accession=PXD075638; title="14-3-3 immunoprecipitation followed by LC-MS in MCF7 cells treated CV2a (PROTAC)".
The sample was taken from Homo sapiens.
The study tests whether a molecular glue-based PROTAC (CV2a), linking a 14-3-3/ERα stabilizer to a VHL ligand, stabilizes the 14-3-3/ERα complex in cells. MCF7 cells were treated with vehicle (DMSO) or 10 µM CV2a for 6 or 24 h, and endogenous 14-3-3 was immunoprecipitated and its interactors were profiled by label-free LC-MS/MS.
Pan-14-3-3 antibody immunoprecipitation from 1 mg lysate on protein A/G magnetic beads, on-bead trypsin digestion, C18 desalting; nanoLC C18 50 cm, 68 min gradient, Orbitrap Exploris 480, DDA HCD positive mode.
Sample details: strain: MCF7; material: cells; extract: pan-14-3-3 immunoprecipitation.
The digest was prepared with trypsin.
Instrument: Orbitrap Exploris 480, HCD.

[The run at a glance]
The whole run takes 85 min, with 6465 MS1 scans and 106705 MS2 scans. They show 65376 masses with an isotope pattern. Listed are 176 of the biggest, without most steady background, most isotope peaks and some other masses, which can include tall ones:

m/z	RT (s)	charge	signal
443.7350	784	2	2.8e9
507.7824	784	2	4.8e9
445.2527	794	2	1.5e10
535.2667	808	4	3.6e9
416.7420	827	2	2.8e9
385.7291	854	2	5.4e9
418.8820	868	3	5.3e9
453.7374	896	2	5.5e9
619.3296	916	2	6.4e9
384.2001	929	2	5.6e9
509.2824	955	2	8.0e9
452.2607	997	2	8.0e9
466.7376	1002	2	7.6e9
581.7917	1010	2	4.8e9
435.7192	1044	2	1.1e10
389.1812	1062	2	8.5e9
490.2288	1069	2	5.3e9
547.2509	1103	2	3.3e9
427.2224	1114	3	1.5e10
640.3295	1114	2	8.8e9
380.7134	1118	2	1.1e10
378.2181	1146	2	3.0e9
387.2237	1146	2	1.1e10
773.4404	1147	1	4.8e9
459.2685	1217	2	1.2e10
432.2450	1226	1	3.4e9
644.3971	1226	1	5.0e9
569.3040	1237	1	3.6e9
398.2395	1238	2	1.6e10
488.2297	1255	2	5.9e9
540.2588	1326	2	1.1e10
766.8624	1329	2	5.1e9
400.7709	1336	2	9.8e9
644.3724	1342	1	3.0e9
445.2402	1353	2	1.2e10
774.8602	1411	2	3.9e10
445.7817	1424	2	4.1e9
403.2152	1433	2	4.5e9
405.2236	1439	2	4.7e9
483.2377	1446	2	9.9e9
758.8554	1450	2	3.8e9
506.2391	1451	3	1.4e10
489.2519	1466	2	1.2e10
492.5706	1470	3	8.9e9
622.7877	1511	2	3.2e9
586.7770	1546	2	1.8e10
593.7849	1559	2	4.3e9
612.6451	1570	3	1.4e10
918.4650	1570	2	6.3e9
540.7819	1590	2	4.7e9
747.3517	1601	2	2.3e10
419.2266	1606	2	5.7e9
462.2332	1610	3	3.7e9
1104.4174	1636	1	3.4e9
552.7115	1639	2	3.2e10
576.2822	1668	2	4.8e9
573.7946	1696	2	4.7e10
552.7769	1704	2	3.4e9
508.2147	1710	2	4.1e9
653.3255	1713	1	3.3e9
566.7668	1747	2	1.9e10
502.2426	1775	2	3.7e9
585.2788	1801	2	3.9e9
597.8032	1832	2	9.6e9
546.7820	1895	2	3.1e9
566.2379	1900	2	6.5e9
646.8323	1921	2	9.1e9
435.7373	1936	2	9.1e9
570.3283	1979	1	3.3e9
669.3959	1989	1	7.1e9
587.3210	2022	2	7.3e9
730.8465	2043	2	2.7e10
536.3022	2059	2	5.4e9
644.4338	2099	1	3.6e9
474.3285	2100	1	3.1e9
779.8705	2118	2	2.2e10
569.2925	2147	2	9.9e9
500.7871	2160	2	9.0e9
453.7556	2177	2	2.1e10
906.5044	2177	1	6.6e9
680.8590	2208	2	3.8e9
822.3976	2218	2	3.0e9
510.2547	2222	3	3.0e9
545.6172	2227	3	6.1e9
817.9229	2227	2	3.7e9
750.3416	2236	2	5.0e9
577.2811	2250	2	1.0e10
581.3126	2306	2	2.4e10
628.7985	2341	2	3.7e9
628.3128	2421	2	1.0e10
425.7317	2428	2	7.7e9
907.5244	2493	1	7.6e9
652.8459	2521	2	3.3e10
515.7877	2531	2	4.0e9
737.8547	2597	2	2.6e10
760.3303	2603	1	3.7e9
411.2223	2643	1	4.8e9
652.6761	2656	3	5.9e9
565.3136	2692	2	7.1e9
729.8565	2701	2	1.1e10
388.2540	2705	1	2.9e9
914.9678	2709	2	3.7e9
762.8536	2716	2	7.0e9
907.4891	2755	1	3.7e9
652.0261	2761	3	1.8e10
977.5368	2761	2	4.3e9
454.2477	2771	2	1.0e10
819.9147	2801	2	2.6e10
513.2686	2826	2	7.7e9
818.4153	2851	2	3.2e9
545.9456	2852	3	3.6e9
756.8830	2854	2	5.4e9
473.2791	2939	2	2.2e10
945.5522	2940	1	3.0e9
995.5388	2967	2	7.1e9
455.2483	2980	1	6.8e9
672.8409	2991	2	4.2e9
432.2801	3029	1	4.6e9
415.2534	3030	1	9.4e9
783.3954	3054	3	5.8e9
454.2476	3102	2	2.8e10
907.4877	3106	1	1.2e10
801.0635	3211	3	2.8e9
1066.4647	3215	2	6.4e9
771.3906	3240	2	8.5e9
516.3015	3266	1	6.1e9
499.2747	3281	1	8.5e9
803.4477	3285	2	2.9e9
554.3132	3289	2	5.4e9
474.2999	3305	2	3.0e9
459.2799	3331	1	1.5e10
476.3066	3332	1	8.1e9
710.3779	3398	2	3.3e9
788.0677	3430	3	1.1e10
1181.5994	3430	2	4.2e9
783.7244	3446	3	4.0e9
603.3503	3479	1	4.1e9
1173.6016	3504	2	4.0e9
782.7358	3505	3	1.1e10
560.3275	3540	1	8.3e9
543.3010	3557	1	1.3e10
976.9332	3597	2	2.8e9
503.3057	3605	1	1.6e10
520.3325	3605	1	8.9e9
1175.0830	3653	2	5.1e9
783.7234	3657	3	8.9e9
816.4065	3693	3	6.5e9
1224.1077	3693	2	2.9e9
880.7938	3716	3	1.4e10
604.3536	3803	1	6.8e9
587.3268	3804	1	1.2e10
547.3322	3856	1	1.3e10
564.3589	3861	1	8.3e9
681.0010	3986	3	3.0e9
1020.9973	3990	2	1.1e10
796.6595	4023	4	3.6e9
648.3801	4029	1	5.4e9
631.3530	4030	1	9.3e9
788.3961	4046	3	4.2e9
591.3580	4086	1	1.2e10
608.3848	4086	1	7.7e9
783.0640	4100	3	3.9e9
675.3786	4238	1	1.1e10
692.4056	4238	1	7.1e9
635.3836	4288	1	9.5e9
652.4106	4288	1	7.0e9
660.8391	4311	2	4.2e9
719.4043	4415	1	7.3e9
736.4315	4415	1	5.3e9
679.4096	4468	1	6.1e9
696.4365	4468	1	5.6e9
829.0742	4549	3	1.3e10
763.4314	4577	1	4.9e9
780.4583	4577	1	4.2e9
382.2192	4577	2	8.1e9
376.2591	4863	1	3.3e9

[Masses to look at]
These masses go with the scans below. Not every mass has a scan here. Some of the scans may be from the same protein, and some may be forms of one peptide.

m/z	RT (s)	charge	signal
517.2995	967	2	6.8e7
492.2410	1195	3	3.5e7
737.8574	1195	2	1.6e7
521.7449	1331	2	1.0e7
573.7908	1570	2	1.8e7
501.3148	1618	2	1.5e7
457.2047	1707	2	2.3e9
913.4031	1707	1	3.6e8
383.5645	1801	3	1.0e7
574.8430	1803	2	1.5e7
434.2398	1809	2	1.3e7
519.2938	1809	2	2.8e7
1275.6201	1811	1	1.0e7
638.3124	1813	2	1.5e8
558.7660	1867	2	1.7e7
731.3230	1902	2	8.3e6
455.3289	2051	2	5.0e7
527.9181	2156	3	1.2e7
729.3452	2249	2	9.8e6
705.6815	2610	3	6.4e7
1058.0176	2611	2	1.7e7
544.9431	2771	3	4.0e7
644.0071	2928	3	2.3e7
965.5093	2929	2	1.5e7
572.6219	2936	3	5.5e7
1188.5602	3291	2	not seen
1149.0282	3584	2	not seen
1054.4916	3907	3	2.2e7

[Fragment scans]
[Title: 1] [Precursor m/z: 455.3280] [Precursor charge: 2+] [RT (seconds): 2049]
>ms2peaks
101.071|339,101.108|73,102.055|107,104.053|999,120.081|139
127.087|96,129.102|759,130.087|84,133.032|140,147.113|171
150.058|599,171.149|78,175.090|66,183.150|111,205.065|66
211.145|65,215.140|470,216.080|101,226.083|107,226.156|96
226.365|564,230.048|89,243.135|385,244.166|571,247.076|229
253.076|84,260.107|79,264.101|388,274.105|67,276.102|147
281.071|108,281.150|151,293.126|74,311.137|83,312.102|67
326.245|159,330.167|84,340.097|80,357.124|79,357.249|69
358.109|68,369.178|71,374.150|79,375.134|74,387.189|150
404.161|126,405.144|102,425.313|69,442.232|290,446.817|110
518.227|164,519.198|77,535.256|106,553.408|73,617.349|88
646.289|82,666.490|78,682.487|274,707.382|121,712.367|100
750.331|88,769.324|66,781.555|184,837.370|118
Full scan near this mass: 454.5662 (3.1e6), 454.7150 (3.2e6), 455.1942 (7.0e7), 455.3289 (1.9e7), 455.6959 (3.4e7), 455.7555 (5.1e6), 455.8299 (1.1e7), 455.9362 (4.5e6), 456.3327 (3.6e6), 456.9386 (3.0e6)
Likeliest peptide: KVLLVLPK
Reliability: 99%
From: SLIT-ROBO Rho GTPase-activating protein 2 (SRGAP2, O75044)
Peak identities:
* 101.108 = a1
* 129.102 = y1-H2O
* 130.087 = y1-NH3
* 147.113 = y1
* 211.145 = b2-NH3
* 226.156 = y2-H2O
* 244.166 = y2
* 357.249 = y3
* 446.817 = parent-NH3 2+
* 553.408 = b5
* 666.490 = b6
* 682.487 = y6
* 781.555 = y7

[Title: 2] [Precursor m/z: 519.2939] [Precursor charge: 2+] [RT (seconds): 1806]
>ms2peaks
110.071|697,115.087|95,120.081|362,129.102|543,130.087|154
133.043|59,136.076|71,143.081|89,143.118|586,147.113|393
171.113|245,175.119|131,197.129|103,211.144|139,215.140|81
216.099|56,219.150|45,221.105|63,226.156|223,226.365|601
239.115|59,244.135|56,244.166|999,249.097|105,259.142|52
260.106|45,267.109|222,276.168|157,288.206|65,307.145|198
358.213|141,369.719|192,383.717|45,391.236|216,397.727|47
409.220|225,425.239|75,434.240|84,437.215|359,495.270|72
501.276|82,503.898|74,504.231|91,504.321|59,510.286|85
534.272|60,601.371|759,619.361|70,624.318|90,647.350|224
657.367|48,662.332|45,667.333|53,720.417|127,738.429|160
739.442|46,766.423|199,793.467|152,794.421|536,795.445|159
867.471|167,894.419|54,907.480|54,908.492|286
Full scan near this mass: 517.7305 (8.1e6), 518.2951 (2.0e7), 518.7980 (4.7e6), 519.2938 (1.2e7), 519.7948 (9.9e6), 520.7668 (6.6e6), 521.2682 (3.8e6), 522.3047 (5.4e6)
Likeliest peptide: GLEHPLFPK
Reliability: 99%
From: SLIT-ROBO Rho GTPase-activating protein 2 (SRGAP2, O75044)
Peak identities:
* 110.071 = immonium H
* 120.081 = immonium F
* 129.102 = y1-H2O
* 130.087 = y1-NH3
* 143.118 = a2
* 147.113 = y1
* 171.113 = b2
* 211.144 = internal PL
* 226.156 = y2-H2O
* 239.115 = internal EH-CO
* 244.166 = y2
* 249.097 = internal EH-H2O
* 267.109 = internal EH
* 358.213 = internal PLF
* 369.719 = y6 2+
* 391.236 = y3
* 409.220 = a4
* 425.239 = y7-H2O 2+
* 434.240 = y7 2+
* 437.215 = b4
* 495.270 = internal HPLF
* 504.321 = y4
* 510.286 = parent-H2O 2+
* 534.272 = b5
* 601.371 = y5
* 619.361 = a6
* 647.350 = b6
* 738.429 = y6
* 766.423 = a7
* 794.421 = b7
* 867.471 = y7

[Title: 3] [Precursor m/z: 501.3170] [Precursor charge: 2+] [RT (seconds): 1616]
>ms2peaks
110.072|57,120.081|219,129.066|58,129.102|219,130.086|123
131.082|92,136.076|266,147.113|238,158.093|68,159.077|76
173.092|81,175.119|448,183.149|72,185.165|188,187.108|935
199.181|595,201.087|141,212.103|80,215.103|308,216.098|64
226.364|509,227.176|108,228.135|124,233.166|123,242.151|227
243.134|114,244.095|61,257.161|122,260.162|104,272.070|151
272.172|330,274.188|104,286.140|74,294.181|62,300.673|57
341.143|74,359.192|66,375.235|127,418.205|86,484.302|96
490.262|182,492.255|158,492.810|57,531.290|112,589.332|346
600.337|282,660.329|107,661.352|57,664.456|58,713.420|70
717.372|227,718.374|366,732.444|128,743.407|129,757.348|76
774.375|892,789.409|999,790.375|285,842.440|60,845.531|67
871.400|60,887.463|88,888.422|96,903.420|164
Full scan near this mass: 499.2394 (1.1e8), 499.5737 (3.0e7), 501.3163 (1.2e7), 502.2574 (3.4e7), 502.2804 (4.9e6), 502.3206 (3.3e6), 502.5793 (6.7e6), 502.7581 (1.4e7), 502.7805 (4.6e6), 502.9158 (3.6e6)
Likeliest peptide: RIPVVVYR
Reliability: 90%
From: Phosphatidylinositol-3,5-bisphosphate 3-phosphatase MTMR4 (MTMR4, Q9NYA4)
Peak identities:
* 136.076 = immonium Y
* 158.093 = y1-NH3
* 175.119 = y1
* 274.188 = b5-H2O 2+
* 492.810 = parent-NH3 2+
* 664.456 = b6
* 732.444 = y6
* 845.531 = y7
Probable co-eluting peptide: DVAEVDTVR (2+), giving b2 215.103, b3 286.140, y3 375.235, y4 490.262, y5 589.332, y6 718.374, y7 789.409

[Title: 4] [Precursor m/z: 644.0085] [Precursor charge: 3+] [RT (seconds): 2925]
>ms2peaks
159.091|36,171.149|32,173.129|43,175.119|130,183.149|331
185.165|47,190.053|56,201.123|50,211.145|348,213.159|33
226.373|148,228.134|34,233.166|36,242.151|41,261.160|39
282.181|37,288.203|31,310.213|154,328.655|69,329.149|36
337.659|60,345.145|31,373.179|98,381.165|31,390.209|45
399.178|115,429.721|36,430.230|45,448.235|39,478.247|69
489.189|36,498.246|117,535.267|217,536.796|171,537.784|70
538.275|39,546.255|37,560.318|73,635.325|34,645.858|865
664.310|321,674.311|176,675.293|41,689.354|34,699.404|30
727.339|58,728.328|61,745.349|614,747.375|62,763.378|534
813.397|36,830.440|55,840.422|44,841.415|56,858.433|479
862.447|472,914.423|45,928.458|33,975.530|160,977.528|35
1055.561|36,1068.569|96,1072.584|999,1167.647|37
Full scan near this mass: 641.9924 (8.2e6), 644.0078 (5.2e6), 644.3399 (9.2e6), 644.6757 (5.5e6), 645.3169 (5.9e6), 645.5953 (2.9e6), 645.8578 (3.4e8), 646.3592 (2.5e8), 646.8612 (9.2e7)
Likeliest peptide: KQDSSQAIPLVVESC[Carbamidomethyl]IR
Reliability: 99%
From: SLIT-ROBO Rho GTPase-activating protein 2 (SRGAP2, O75044)
Peak identities:
* 175.119 = y1
* 183.149 = internal IP-CO
* 185.165 = internal LV-CO
* 211.145 = internal IP
* 213.159 = internal LV
* 282.181 = internal AIP
* 288.203 = y2
* 310.213 = internal PLV
* 328.655 = b6-H2O 2+
* 329.149 = b6-NH3 2+
* 337.659 = b6 2+
* 373.179 = b7 2+
* 429.721 = b8 2+
* 448.235 = y3
* 478.247 = b9 2+
* 535.267 = y4
* 536.796 = y9 2+
* 546.255 = b5
* 664.310 = y5
* 674.311 = b6
* 727.339 = b7-H2O
* 728.328 = b7-NH3
* 745.349 = b7
* 763.378 = y6
* 813.397 = b15-NH3 2+
* 830.440 = a8
* 840.422 = b8-H2O
* 841.415 = b8-NH3
* 858.433 = b8
* 862.447 = y7
* 975.530 = y8
* 1055.561 = y9-NH3
* 1068.569 = b10
* 1072.584 = y9
* 1167.647 = b11

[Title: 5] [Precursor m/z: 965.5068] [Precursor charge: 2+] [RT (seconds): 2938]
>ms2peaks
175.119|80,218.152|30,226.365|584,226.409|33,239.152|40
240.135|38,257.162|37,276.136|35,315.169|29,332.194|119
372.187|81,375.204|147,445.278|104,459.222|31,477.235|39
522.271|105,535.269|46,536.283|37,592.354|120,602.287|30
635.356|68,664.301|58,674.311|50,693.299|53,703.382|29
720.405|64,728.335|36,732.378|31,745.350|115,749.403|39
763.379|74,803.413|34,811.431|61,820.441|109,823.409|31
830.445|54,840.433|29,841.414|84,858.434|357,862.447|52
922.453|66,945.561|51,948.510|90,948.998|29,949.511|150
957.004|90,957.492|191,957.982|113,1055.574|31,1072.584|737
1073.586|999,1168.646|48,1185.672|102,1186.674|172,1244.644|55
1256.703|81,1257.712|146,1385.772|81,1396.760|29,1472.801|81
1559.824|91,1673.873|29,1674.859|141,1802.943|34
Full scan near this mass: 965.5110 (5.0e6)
Same neutral mass as scan 4, at another charge and at about the same time. Recurring here: scan 4's b7, b8, y1, y4, y5, y6, y7 and y9.
Likeliest peptide: KQDSSQAIPLVVESC[Carbamidomethyl]IR
Reliability: 99%
From: SLIT-ROBO Rho GTPase-activating protein 2 (SRGAP2, O75044)
Peak identities:
* 175.119 = y1
* 239.152 = b2-H2O
* 240.135 = b2-NH3
* 257.162 = b2
* 372.187 = b3
* 459.222 = b4
* 535.269 = y4
* 664.301 = y5
* 674.311 = b6
* 745.350 = b7
* 763.379 = y6
* 830.445 = a8
* 840.433 = b8-H2O
* 841.414 = b8-NH3
* 858.434 = b8
* 862.447 = y7
* 957.004 = parent-NH3 2+
* 1072.584 = y9
* 1168.646 = y10-NH3
* 1185.672 = y10
* 1256.703 = y11
* 1673.873 = y15

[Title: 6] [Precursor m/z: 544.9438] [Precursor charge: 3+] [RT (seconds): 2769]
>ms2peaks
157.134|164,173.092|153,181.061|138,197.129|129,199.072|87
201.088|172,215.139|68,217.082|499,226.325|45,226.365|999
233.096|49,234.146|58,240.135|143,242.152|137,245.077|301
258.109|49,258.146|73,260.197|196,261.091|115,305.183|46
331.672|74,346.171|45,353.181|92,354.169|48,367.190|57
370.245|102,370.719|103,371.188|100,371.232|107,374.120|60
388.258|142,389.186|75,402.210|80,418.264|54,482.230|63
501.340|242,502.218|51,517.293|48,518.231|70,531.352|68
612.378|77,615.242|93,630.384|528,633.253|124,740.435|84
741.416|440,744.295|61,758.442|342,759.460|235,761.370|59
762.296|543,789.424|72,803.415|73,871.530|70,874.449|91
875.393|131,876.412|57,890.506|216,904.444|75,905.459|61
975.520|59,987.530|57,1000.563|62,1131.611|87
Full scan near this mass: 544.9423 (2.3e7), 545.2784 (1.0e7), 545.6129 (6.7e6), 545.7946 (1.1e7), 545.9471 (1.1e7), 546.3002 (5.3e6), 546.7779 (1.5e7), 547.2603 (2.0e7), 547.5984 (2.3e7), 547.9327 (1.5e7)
Likeliest peptide: DEEKMELQEIQLK
Reliability: 50%
Not ruled out: DEEKMEIQEIQLK 50%
I/L variants: identical fragment masses.
From: Tropomyosin alpha-1 chain (TPM1, P09493) (or a close relative)
Peak identities, assuming the first:
* 217.082 = a2
* 233.096 = internal ME-CO
* 240.135 = internal EK-H2O
* 242.152 = internal LQ
* 245.077 = b2
* 258.109 = internal QE
* 258.146 = internal EK
* 260.197 = y2
* 261.091 = internal ME
* 370.245 = y3-H2O
* 370.719 = y6-H2O 2+
* 371.232 = y3-NH3
* 374.120 = b3
* 388.258 = y3
* 389.186 = internal EKM
* 501.340 = y4
* 502.218 = b4
* 518.231 = internal EEKM
* 612.378 = y5-H2O
* 615.242 = b5-H2O
* 630.384 = y5
* 633.253 = b5
* 740.435 = y6-H2O
* 741.416 = y6-NH3
* 744.295 = b6-H2O
* 758.442 = y6
* 762.296 = b6
* 871.530 = y7
* 875.393 = b7
* 1000.563 = y8
* 1131.611 = y9
Probable co-eluting peptide: AEMEVLLASK (2+), giving b2 201.088, y2 234.146, y3 305.183, y4 418.264, y5 531.352, y7 759.460, y8 890.506

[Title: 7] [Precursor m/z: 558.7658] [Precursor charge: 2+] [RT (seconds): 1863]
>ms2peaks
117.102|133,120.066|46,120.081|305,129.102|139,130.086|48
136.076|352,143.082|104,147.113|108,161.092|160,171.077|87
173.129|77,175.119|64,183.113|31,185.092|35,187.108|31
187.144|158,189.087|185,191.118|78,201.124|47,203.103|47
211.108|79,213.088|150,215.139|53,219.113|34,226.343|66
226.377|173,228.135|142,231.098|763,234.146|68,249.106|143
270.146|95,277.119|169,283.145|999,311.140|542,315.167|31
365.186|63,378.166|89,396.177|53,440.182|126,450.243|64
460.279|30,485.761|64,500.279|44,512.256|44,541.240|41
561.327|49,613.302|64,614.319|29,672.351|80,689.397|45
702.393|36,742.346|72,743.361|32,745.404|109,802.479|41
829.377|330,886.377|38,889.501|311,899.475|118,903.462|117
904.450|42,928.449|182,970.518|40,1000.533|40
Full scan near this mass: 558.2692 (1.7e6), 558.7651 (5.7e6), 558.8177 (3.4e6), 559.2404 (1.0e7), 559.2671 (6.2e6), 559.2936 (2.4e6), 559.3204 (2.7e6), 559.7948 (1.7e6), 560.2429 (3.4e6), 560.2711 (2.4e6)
Likeliest peptide: STVSETFMSK
Reliability: 99%
From: SLIT-ROBO Rho GTPase-activating protein 2 (SRGAP2, O75044) (or a close relative)
Peak identities:
* 120.081 = immonium F
* 129.102 = y1-H2O
* 130.086 = y1-NH3
* 147.113 = y1
* 161.092 = a2
* 171.077 = b2-H2O
* 189.087 = b2
* 234.146 = y2
* 270.146 = b3-H2O
* 365.186 = y3
* 378.166 = internal ETF
* 512.256 = y4
* 613.302 = y5
* 742.346 = y6
* 829.377 = y7
* 928.449 = y8

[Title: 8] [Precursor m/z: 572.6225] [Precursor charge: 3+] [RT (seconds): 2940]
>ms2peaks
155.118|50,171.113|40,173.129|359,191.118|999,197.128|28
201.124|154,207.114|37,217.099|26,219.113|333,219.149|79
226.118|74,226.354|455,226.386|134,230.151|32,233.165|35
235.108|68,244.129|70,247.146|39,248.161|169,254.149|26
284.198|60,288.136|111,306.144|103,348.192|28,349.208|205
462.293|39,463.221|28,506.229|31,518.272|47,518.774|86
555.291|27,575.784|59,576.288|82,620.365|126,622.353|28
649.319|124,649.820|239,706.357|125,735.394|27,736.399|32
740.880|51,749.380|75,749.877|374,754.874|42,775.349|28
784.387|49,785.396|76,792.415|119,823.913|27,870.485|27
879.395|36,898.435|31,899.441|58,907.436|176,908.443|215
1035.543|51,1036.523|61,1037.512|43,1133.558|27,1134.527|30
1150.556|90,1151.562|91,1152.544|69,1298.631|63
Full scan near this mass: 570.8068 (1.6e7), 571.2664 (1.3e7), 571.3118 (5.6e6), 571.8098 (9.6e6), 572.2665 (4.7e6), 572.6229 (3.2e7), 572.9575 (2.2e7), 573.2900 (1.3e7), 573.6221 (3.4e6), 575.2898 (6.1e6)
Likeliest peptide: AFSLFDKDGDGTITTK
Reliability: 99%
From: Calmodulin-1 (CALM1, P0DP23)
Peak identities:
* 173.129 = internal SL-CO
* 191.118 = a2
* 201.124 = internal SL
* 207.114 = internal FS-CO
* 217.099 = internal FS-H2O
* 219.113 = b2
* 230.151 = y2-H2O
* 235.108 = internal FS
* 244.129 = internal DK
* 248.161 = y2
* 288.136 = b3-H2O
* 306.144 = b3
* 348.192 = internal FSL
* 349.208 = y3
* 462.293 = y4
* 463.221 = internal SLFD
* 506.229 = internal FDKD
* 518.272 = y10 2+
* 575.784 = y11 2+
* 576.288 = y11 2+ iso1
* 620.365 = y6
* 649.319 = y12 2+
* 735.394 = y7
* 749.380 = y14 2+
* 792.415 = y8
* 907.436 = y9
* 1035.543 = y10
* 1150.556 = y11
* 1151.562 = y11 iso1

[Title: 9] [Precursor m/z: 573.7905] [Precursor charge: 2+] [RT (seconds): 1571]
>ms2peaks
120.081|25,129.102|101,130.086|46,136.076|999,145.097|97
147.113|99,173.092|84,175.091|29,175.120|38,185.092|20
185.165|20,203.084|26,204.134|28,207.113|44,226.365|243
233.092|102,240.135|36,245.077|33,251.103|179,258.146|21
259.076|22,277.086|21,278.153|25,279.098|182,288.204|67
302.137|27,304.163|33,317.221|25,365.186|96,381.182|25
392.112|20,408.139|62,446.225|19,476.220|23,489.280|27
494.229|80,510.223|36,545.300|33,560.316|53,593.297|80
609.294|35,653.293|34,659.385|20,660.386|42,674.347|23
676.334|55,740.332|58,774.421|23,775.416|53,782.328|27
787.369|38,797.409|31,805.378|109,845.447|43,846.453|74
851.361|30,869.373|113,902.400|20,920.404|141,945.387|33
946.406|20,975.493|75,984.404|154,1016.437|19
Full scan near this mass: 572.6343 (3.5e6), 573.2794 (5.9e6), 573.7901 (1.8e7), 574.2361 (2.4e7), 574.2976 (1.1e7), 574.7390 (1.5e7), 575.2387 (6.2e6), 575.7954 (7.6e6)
Likeliest peptide: TAEADVASLNR
Reliability: 90%
From: a variant or close relative of Tropomyosin alpha-1 chain (TPM1, P09493)
Peak identities:
* 145.097 = a2
* 173.092 = b2
* 175.120 = y1
* 302.137 = b3
* 489.280 = y4
* 560.316 = y5
* 659.385 = y6
* 774.421 = y7
* 845.447 = y8

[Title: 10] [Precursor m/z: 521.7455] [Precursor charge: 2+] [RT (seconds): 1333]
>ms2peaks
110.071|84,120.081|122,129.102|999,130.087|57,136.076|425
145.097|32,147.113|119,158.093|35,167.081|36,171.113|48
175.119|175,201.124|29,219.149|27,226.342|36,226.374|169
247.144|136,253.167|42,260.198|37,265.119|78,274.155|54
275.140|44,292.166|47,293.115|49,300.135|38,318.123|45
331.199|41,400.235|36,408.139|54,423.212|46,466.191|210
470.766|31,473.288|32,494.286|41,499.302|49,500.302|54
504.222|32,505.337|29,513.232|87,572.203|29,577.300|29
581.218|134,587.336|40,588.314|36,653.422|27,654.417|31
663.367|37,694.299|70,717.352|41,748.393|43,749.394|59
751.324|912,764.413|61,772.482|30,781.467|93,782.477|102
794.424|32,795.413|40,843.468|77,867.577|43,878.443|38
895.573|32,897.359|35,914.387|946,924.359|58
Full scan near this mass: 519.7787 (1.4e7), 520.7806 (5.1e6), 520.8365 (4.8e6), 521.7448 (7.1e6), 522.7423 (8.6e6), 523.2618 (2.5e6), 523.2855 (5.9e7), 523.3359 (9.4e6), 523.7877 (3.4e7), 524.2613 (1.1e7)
Likeliest peptide: KYGLN[Deamidated]MC[Carbamidomethyl]R
Reliability: 99%
From: Small ribosomal subunit protein uS14 (RPS29, P62273)
Peak identities:
* 136.076 = immonium Y
* 158.093 = y1-NH3
* 171.113 = internal GL
* 175.119 = y1
* 274.155 = b2-H2O
* 275.140 = b2-NH3
* 292.166 = b2
* 318.123 = y2-NH3
* 466.191 = y3
* 513.232 = parent-NH3 2+
* 577.300 = b5
* 581.218 = y4
* 694.299 = y5
* 751.324 = y6
* 897.359 = y7-NH3
* 914.387 = y7

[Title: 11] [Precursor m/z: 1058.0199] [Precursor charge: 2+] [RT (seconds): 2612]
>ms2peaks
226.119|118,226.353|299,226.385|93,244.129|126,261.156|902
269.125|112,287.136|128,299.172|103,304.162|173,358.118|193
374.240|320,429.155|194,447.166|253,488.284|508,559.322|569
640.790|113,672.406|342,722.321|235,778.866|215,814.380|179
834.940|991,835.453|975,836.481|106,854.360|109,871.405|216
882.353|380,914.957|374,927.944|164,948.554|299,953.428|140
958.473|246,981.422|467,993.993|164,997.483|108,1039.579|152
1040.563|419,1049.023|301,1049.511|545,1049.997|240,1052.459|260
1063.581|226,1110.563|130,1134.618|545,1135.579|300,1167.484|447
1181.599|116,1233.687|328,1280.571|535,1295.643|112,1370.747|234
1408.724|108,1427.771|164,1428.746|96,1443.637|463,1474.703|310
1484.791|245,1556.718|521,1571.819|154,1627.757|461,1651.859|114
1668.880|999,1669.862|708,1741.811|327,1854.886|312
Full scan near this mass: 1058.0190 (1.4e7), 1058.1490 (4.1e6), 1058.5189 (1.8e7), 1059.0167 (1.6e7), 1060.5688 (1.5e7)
Likeliest peptide: AGASC[Carbamidomethyl]PSGGHVADIYLANINK
Reliability: 99%
From: SLIT-ROBO Rho GTPase-activating protein 2 (SRGAP2, O75044)
Peak identities:
* 244.129 = y2-NH3
* 261.156 = y2
* 269.125 = b4-H2O
* 287.136 = b4
* 299.172 = internal LAN
* 374.240 = y3
* 429.155 = b5-H2O
* 447.166 = b5
* 488.284 = y4
* 559.322 = y5
* 640.790 = b14 2+
* 672.406 = y6
* 722.321 = b15 2+
* 778.866 = b16 2+
* 814.380 = b17 2+
* 834.940 = y16 2+
* 854.360 = a10
* 871.405 = b18 2+
* 882.353 = b10
* 914.957 = y17 2+
* 927.944 = b19 2+
* 948.554 = y8
* 953.428 = a11
* 958.473 = y18 2+
* 981.422 = b11
* 993.993 = y19 2+
* 1049.023 = parent-H2O 2+
* 1049.511 = parent-NH3 2+
* 1052.459 = b12
* 1063.581 = y9
* 1134.618 = y10
* 1167.484 = b13
* 1233.687 = y11
* 1280.571 = b14
* 1370.747 = y12
* 1427.771 = y13
* 1443.637 = b15
* 1484.791 = y14
* 1556.718 = b16
* 1571.819 = y15
* 1627.757 = b17
* 1651.859 = y16-NH3
* 1668.880 = y16
* 1741.811 = b18
* 1854.886 = b19

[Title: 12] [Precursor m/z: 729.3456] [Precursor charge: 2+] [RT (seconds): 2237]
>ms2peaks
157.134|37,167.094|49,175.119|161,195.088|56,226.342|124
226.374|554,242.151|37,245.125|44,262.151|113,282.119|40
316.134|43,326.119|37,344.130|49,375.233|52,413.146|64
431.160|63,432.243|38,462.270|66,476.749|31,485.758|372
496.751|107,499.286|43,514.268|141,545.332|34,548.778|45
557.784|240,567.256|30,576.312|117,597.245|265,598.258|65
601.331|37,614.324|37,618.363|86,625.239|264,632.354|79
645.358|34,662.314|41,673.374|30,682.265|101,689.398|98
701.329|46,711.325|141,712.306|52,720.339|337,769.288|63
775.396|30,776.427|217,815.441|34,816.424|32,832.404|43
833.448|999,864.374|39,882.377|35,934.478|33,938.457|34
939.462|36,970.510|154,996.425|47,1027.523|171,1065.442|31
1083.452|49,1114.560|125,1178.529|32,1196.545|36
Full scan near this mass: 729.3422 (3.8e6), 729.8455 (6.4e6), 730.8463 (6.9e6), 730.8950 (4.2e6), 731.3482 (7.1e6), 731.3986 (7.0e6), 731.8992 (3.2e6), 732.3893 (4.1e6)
Likeliest peptide: C[Pyro-carbamidomethyl]SISGHGSLNSISR
Reliability: 75%
From: SLIT-ROBO Rho GTPase-activating protein 2 (SRGAP2, O75044), if the peptide is right
Peak identities:
* 167.094 = internal GH-CO
* 175.119 = y1
* 195.088 = internal GH
* 245.125 = y2-NH3
* 262.151 = y2
* 282.119 = internal SGH
* 316.134 = a3
* 326.119 = b3-H2O
* 344.130 = b3
* 375.233 = y3
* 413.146 = b4-H2O
* 431.160 = b4
* 462.270 = y4
* 476.749 = y9-H2O 2+
* 485.758 = y9 2+
* 514.268 = y10 2+
* 548.778 = y11-H2O 2+
* 557.784 = y11 2+
* 576.312 = y5
* 597.245 = a6
* 614.324 = y12 2+
* 625.239 = b6
* 682.265 = b7
* 689.398 = y6
* 720.339 = parent-H2O 2+
* 769.288 = b8
* 776.427 = y7
* 815.441 = y8-H2O
* 816.424 = y8-NH3
* 833.448 = y8
* 864.374 = b9-H2O
* 882.377 = b9
* 970.510 = y9
* 996.425 = b10
* 1027.523 = y10
* 1065.442 = b11-H2O
* 1083.452 = b11
* 1114.560 = y11
* 1178.529 = b12-H2O
* 1196.545 = b12

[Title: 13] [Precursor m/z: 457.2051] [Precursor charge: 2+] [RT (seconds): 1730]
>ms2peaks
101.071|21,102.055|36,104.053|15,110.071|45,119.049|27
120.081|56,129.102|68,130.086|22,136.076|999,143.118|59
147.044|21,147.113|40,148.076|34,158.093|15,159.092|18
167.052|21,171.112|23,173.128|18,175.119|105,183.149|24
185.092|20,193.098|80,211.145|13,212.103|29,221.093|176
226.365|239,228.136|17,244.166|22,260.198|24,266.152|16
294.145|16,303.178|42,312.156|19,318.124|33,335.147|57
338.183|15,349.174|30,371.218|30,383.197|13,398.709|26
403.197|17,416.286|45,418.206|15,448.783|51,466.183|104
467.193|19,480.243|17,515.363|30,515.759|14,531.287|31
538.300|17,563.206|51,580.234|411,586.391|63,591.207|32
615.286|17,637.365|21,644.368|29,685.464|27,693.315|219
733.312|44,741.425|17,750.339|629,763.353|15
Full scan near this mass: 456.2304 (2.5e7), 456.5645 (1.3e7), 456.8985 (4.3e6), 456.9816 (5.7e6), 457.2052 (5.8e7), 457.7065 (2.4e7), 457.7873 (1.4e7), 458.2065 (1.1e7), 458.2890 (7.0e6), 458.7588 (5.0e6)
Likeliest peptide: YGLNMC[Carbamidomethyl]R
Reliability: 99%
From: Small ribosomal subunit protein uS14 (RPS29, P62273)
Peak identities:
* 104.053 = immonium M
* 136.076 = immonium Y
* 143.118 = internal GL-CO
* 158.093 = y1-NH3
* 171.112 = internal GL
* 175.119 = y1
* 193.098 = a2
* 221.093 = b2
* 228.136 = internal LN
* 318.124 = y2-NH3
* 335.147 = y2
* 563.206 = y4-NH3
* 580.234 = y4
* 693.315 = y5
* 733.312 = y6-NH3
* 750.339 = y6

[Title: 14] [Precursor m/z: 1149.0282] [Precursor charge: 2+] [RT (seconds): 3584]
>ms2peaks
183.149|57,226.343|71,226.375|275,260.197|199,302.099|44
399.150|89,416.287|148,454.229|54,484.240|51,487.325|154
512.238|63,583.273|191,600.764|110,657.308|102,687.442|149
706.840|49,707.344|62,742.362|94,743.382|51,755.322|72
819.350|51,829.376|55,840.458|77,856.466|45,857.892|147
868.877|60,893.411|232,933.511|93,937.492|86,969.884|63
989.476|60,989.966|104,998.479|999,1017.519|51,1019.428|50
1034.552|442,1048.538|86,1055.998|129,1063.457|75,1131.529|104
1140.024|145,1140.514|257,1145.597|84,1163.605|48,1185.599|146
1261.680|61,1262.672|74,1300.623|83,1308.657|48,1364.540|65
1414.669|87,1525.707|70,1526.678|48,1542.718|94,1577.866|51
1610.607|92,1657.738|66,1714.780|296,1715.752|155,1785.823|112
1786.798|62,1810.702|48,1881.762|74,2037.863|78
Likeliest peptide: GEDPLAGDQNDHDMDSIAGVLK
Reliability: 99%
From: SLIT-ROBO Rho GTPase-activating protein 2 (SRGAP2, O75044)
Peak identities:
* 260.197 = y2
* 302.099 = b3
* 399.150 = b4
* 416.287 = y4
* 454.229 = internal PLAGD
* 484.240 = a5
* 487.325 = y5
* 512.238 = b5
* 583.273 = b6
* 687.442 = y7
* 755.322 = b8
* 829.376 = y15 2+
* 857.892 = y16 2+
* 893.411 = y17 2+
* 933.511 = y9
* 989.476 = y19-H2O 2+
* 989.966 = y19-NH3 2+
* 998.479 = y19 2+
* 1019.428 = b20 2+
* 1048.538 = y10
* 1055.998 = y20 2+
* 1140.024 = parent-H2O 2+
* 1140.514 = parent-NH3 2+
* 1185.599 = y11
* 1300.623 = y12
* 1364.540 = b13
* 1414.669 = y13
* 1525.707 = y14-NH3
* 1542.718 = y14
* 1610.607 = b15
* 1714.780 = y16
* 1785.823 = y17
* 1881.762 = b18
* 2037.863 = b20

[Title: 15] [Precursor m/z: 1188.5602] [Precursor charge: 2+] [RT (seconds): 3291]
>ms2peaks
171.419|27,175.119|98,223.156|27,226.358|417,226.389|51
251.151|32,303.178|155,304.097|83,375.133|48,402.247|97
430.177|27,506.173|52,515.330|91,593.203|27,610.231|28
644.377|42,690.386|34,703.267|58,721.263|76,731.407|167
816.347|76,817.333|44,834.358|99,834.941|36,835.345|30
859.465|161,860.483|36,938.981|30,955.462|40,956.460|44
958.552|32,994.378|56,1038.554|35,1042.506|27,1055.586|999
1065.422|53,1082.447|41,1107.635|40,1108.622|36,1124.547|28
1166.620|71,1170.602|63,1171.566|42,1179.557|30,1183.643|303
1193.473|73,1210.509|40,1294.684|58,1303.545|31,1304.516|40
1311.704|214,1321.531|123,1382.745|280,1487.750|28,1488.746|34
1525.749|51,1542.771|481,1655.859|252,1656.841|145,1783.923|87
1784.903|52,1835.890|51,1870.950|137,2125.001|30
Likeliest peptide: MGDMASQLC[Carbamidomethyl]AQQPVQSELVQR
Reliability: 98%
From: SLIT-ROBO Rho GTPase-activating protein 2 (SRGAP2, O75044) (or a close relative)
Peak identities:
* 175.119 = y1
* 303.178 = y2
* 304.097 = b3
* 375.133 = internal GDMA
* 402.247 = y3
* 506.173 = b5
* 515.330 = y4
* 593.203 = b6
* 644.377 = y5
* 721.263 = b7
* 731.407 = y6
* 816.347 = b8-H2O
* 817.333 = b8-NH3
* 834.358 = b8
* 859.465 = y7
* 994.378 = b9
* 1038.554 = y9-NH3
* 1055.586 = y9
* 1065.422 = b10
* 1166.620 = y10-NH3
* 1179.557 = parent-H2O 2+
* 1183.643 = y10
* 1193.473 = b11
* 1294.684 = y11-NH3
* 1304.516 = b12-NH3
* 1311.704 = y11
* 1321.531 = b12
* 1382.745 = y12
* 1525.749 = y13-NH3
* 1542.771 = y13
* 1655.859 = y14
* 1783.923 = y15
* 1870.950 = y16

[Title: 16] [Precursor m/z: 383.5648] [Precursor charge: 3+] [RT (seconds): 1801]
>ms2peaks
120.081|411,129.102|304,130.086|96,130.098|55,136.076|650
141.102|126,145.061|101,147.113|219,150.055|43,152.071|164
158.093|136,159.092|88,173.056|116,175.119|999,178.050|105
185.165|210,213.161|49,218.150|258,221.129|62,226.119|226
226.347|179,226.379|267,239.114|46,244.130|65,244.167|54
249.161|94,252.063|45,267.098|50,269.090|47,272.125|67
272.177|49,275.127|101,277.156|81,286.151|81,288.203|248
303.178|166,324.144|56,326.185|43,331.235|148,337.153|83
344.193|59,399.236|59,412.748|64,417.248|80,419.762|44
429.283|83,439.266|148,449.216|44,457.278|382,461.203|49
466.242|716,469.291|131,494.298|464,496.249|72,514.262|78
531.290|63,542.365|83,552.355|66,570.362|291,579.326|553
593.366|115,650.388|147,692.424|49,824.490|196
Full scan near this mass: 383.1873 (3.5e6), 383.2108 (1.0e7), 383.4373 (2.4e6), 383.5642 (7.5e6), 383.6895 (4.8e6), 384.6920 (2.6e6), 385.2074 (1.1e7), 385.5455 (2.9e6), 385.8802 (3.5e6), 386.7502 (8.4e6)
Likeliest peptide: KGASLLLYQR
Reliability: 99%
From: SLIT-ROBO Rho GTPase-activating protein 2 (SRGAP2, O75044)
Peak identities:
* 120.081 = b3-H2O 2+
* 136.076 = immonium Y
* 158.093 = y1-NH3
* 175.119 = y1
* 249.161 = internal LY-CO
* 277.156 = internal LY
* 286.151 = y2-NH3
* 303.178 = y2
* 326.185 = b4-H2O
* 344.193 = b4
* 429.283 = a5
* 439.266 = b5-H2O
* 449.216 = y3-NH3
* 457.278 = b5
* 466.242 = y3
* 542.365 = a6
* 552.355 = b6-H2O
* 570.362 = b6
* 579.326 = y4

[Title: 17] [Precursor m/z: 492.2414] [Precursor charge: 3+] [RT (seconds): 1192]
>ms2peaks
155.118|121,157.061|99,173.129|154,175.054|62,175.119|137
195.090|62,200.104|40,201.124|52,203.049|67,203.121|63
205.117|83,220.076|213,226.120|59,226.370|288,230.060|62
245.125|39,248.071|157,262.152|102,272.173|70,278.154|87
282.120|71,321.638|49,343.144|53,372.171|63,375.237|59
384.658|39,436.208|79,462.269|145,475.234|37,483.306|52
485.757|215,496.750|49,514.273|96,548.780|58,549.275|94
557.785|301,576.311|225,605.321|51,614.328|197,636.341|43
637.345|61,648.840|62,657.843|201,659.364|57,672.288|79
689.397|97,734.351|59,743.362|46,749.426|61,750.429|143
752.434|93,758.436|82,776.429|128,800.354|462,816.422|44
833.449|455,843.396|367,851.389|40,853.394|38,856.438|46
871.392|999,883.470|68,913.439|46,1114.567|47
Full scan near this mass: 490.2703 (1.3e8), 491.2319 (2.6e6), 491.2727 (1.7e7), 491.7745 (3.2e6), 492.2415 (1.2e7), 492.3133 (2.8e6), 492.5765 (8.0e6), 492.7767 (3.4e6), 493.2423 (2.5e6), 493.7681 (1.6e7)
Likeliest peptide: C[Carbamidomethyl]SISGHGSLNSISR
Reliability: 99%
From: SLIT-ROBO Rho GTPase-activating protein 2 (SRGAP2, O75044)
Peak identities:
* 173.129 = internal SI-CO
* 175.119 = y1
* 195.090 = internal GH
* 201.124 = internal SI
* 220.076 = a2
* 230.060 = b2-H2O
* 245.125 = y2-NH3
* 248.071 = b2
* 262.152 = y2
* 282.120 = internal SGH
* 321.638 = b6 2+
* 343.144 = b3-H2O
* 375.237 = y3
* 384.658 = b8-H2O 2+
* 462.269 = y4
* 485.757 = y9 2+
* 514.273 = y10 2+
* 548.780 = y11-H2O 2+
* 549.275 = y11-NH3 2+
* 557.785 = y11 2+
* 576.311 = y5
* 605.321 = y12-H2O 2+
* 614.328 = y12 2+
* 648.840 = y13-H2O 2+
* 657.843 = y13 2+
* 689.397 = y6
* 776.429 = y7
* 816.422 = y8-NH3
* 833.449 = y8
* 1114.567 = y11

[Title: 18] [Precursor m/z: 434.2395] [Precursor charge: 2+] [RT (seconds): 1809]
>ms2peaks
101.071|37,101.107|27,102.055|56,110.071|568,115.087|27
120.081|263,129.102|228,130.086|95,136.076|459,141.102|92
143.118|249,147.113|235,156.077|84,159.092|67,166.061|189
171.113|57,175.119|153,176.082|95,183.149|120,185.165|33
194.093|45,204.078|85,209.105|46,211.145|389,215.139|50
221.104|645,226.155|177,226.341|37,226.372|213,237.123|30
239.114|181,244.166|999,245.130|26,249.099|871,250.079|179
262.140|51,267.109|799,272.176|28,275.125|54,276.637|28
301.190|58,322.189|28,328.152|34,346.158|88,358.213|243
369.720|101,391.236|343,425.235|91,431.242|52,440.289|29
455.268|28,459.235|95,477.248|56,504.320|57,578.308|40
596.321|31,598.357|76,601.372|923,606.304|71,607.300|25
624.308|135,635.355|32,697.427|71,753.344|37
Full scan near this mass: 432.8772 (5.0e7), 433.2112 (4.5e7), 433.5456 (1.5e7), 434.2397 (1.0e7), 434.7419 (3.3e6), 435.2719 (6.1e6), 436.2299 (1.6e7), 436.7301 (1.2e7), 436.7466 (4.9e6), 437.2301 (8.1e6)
Against scan 2, the neutral mass is about 170.11 Da lighter. The two peak together, so the shorter may have broken off the longer in the ion source. Recurring here: scan 2's y1, y2, y3, y4, y5 and y6 2+. Shifted by that mass: scan 2's b4 to 267.109 (b2 here), b6 to 477.248 (b4 here).
Likeliest peptide: EHPLFPK
Reliability: 99%
From: SLIT-ROBO Rho GTPase-activating protein 2 (SRGAP2, O75044)
Peak identities:
* 101.107 = immonium K
* 102.055 = a1
* 110.071 = immonium H
* 120.081 = immonium F
* 129.102 = y1-H2O
* 130.086 = y1-NH3
* 147.113 = y1
* 183.149 = internal PL-CO
* 211.145 = internal PL
* 226.155 = y2-H2O
* 239.114 = a2
* 244.166 = y2
* 245.130 = internal FP
* 249.099 = b2-H2O
* 267.109 = b2
* 301.190 = y5 2+
* 358.213 = internal PLF
* 369.720 = y6 2+
* 391.236 = y3
* 425.235 = parent-H2O 2+
* 455.268 = internal PLFP
* 459.235 = b4-H2O
* 477.248 = b4
* 504.320 = y4
* 601.372 = y5
* 606.304 = b5-H2O

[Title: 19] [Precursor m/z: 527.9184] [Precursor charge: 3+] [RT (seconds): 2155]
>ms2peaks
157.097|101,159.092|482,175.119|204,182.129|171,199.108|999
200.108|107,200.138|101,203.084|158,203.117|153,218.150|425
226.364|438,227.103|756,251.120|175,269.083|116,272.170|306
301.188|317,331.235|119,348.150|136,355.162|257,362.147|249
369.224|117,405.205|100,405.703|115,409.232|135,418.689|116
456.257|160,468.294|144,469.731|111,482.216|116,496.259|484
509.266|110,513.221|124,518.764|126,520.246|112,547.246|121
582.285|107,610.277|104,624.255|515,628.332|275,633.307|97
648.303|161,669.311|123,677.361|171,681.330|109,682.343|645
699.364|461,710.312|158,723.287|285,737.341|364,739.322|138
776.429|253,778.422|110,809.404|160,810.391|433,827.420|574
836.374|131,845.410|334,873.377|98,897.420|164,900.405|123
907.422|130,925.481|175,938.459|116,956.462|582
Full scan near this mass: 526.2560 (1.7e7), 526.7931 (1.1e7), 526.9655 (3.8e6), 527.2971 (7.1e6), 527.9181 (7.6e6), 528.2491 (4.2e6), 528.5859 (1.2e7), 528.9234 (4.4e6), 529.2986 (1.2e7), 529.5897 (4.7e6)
Likeliest peptide: [Acetyl]-MGHQQLYWSHPR
Reliability: 99%
From: Small ribosomal subunit protein uS14 (RPS29, P62273)
Peak identities:
* 159.092 = immonium W
* 175.119 = y1
* 203.084 = a2
* 272.170 = y2
* 409.232 = y3
* 496.259 = y4
* 624.255 = b5
* 682.343 = y5
* 737.341 = b6
* 845.410 = y6
* 900.405 = b7

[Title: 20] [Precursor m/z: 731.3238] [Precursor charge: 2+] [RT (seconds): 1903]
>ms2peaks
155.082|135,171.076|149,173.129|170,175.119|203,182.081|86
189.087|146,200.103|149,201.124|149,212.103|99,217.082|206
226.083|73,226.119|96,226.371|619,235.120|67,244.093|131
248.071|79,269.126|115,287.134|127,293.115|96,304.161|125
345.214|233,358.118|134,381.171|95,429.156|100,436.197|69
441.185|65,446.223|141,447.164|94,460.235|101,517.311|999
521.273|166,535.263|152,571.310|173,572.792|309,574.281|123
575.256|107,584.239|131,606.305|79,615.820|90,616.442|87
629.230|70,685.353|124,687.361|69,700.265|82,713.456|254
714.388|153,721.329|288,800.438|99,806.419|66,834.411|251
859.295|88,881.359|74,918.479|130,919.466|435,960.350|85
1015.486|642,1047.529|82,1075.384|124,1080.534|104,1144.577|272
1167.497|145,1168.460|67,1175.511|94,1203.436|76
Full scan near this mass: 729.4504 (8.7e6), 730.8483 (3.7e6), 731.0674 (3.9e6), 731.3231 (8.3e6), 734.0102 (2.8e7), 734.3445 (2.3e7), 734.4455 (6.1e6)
Relative to scan 11, the neutral mass is about 653.39 Da lighter. Recurring here: scan 11's b4, b5 and b13. Moved by the same mass: that scan's y16 to 1015.486 (y10 here).
Likeliest peptide: AGASC[Carbamidomethyl]PSGGHVADIY
Reliability: 75%
From: SLIT-ROBO Rho GTPase-activating protein 2 (SRGAP2, O75044), if the peptide is right
Peak identities:
* 182.081 = y1
* 200.103 = b3
* 269.126 = b4-H2O
* 287.134 = b4
* 429.156 = b5-H2O
* 447.164 = b5
* 584.239 = b13 2+
* 1015.486 = y10
* 1167.497 = b13
* 1175.511 = y11

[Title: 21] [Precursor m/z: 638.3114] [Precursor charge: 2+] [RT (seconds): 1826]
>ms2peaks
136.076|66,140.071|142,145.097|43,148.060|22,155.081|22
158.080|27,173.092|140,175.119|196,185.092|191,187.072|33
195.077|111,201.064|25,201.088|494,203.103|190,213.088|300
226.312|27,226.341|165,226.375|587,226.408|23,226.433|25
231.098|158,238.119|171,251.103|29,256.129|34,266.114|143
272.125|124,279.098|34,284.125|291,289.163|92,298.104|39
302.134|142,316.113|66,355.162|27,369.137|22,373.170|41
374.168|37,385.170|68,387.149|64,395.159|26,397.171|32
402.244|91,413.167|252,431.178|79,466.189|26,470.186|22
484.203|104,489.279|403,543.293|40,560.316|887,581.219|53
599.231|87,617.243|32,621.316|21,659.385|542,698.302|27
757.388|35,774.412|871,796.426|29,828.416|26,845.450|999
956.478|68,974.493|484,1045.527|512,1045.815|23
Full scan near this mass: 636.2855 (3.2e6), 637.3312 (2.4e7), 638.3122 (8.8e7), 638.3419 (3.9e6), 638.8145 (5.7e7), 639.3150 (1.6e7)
Compared with scan 9, this peptide measures about 129.04 Da heavier. Recurring here: scan 9's y1, y4, y5, y6, y7 and y8. Moved by the same mass: scan 9's b2 to 302.134 (b3 here), b3 to 431.178 (b4 here).
Likeliest peptide: ETAEADVASLNR
Reliability: 99%
From: a variant or close relative of Tropomyosin alpha-1 chain (TPM1, P09493)
Peak identities:
* 145.097 = internal TA-CO
* 155.081 = internal TA-H2O
* 173.092 = internal TA
* 175.119 = y1
* 187.072 = internal AD
* 201.088 = internal AE
* 203.103 = a2
* 213.088 = b2-H2O
* 231.098 = b2
* 272.125 = internal AEA
* 284.125 = b3-H2O
* 289.163 = y2
* 298.104 = internal EAD-H2O
* 302.134 = b3
* 316.113 = internal EAD
* 373.170 = internal TAEA
* 387.149 = internal AEAD
* 402.244 = y3
* 413.167 = b4-H2O
* 431.178 = b4
* 484.203 = b5-H2O
* 489.279 = y4
* 543.293 = y5-NH3
* 560.316 = y5
* 599.231 = b6-H2O
* 617.243 = b6
* 659.385 = y6
* 698.302 = b7-H2O
* 757.388 = y7-NH3
* 774.412 = y7
* 828.416 = y8-NH3
* 845.450 = y8
* 956.478 = y9-H2O
* 974.493 = y9
* 1045.527 = y10

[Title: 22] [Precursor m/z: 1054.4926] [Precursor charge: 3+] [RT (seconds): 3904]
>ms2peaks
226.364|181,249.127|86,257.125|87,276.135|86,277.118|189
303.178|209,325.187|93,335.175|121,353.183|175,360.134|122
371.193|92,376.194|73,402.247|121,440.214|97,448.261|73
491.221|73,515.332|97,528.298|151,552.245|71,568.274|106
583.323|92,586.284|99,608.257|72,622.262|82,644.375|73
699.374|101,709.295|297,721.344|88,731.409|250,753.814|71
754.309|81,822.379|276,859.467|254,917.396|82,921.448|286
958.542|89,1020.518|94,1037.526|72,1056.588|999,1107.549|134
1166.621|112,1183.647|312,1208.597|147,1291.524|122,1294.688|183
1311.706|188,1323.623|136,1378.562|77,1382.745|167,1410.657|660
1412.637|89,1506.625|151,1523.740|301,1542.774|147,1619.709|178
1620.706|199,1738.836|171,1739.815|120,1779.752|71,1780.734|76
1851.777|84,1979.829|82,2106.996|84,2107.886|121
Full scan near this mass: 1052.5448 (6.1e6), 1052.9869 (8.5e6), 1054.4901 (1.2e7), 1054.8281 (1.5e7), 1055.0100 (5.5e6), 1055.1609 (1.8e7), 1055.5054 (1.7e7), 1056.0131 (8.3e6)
Relative to scan 15, this peptide measures about 785.35 Da heavier. Recurring here: scan 15's y4, y5, y6, y7, y10, y11, y12 and y13. Shifted by that mass: scan 15's b5 to 1291.524 (b11 here), b6 to 1378.562 (b12 here), b7 to 1506.625 (b13 here), b8 to 1619.709 (b14 here).
Likeliest peptide: FEFQPHMGDMASQLC[Carbamidomethyl]AQQPVQSELVQR
Reliability: 99%
From: SLIT-ROBO Rho GTPase-activating protein 2 (SRGAP2, O75044) (or a close relative)
Peak identities:
* 249.127 = a2
* 277.118 = b2
* 303.178 = y2
* 325.187 = internal QPV
* 360.134 = internal C[Carbamidomethyl]AQ
* 402.247 = y3
* 515.332 = y4
* 528.298 = y9 2+
* 552.245 = b4
* 583.323 = y10-H2O 2+
* 644.375 = y5
* 731.409 = y6
* 753.814 = b13 2+
* 754.309 = b13 2+ iso1
* 859.467 = y7
* 917.396 = b7
* 958.542 = y8
* 1166.621 = y10-NH3
* 1183.647 = y10
* 1291.524 = b11
* 1294.688 = y11-NH3
* 1311.706 = y11
* 1378.562 = b12
* 1382.745 = y12
* 1506.625 = b13
* 1542.774 = y13
* 1619.709 = b14
* 1620.706 = b14 iso1
Probable co-eluting peptide: ELQSQISDTSVVLSMDNSR (2+), giving b3 371.193, y3 376.194, y4 491.221, b5 586.284, y5 622.262, b6 699.374, y6 709.295, y7 822.379, y8 921.448, y9 1020.518, y10 1107.549, y11 1208.597, y12 1323.623, y13 1410.657, y14 1523.740, y16 1738.836

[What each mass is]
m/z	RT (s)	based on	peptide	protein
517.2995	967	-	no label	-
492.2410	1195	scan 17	C[Carbamidomethyl]SISGHGSLNSISR	SRGAP2
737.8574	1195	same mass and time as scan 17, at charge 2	C[Carbamidomethyl]SISGHGSLNSISR	SRGAP2
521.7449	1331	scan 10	KYGLN[Deamidated]MC[Carbamidomethyl]R	RPS29
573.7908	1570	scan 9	TAEADVASLNR	a variant or close relative of TPM1
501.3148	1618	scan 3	RIPVVVYR	MTMR4
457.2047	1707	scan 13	YGLNMC[Carbamidomethyl]R	RPS29
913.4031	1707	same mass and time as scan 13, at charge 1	YGLNMC[Carbamidomethyl]R	RPS29
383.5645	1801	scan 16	KGASLLLYQR	SRGAP2
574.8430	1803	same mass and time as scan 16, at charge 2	KGASLLLYQR	SRGAP2
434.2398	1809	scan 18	EHPLFPK	SRGAP2
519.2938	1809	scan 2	GLEHPLFPK	SRGAP2
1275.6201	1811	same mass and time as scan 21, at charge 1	ETAEADVASLNR	a variant or close relative of TPM1
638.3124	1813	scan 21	ETAEADVASLNR	a variant or close relative of TPM1
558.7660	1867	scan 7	STVSETFMSK	SRGAP2 (or a close relative)
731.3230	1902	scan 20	AGASC[Carbamidomethyl]PSGGHVADIY (uncertain)	SRGAP2, if the peptide is right
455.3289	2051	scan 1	KVLLVLPK	SRGAP2
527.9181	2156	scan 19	[Acetyl]-MGHQQLYWSHPR	RPS29
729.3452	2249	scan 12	C[Pyro-carbamidomethyl]SISGHGSLNSISR (uncertain)	SRGAP2, if the peptide is right
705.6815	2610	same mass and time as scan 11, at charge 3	AGASC[Carbamidomethyl]PSGGHVADIYLANINK	SRGAP2
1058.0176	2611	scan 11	AGASC[Carbamidomethyl]PSGGHVADIYLANINK	SRGAP2
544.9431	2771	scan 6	DEEKMELQEIQLK (I or L uncertain)	TPM1 (or a close relative)
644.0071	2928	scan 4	KQDSSQAIPLVVESC[Carbamidomethyl]IR	SRGAP2
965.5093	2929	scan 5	KQDSSQAIPLVVESC[Carbamidomethyl]IR	SRGAP2
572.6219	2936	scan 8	AFSLFDKDGDGTITTK	CALM1
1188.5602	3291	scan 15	MGDMASQLC[Carbamidomethyl]AQQPVQSELVQR	SRGAP2 (or a close relative)
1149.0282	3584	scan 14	GEDPLAGDQNDHDMDSIAGVLK	SRGAP2
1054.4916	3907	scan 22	FEFQPHMGDMASQLC[Carbamidomethyl]AQQPVQSELVQR	SRGAP2 (or a close relative)

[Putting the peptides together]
- Scans 1, 2, 4, 5, 7, 11, 14, 15, 16, 17, 18 and 22: 11 peptides of SLIT-ROBO Rho GTPase-activating protein 2 (SRGAP2, O75044). These scans cover residues 343-369, 424-433, 497-513, 545-566, 571-579, 603-610, 751-760, 816-836 and 893-906 of its 1071 residues. 3 of the peptides could also come from a close relative. Scans 12 and 20 may belong here too.
- Scans 6, 9 and 21: 3 peptides of Tropomyosin alpha-1 chain (TPM1, P09493) or of its close relatives.
- Scans 10, 13 and 19: 3 peptides of Small ribosomal subunit protein uS14 (RPS29, P62273). These scans cover residues 1-12 and 33-40 of its 56 residues.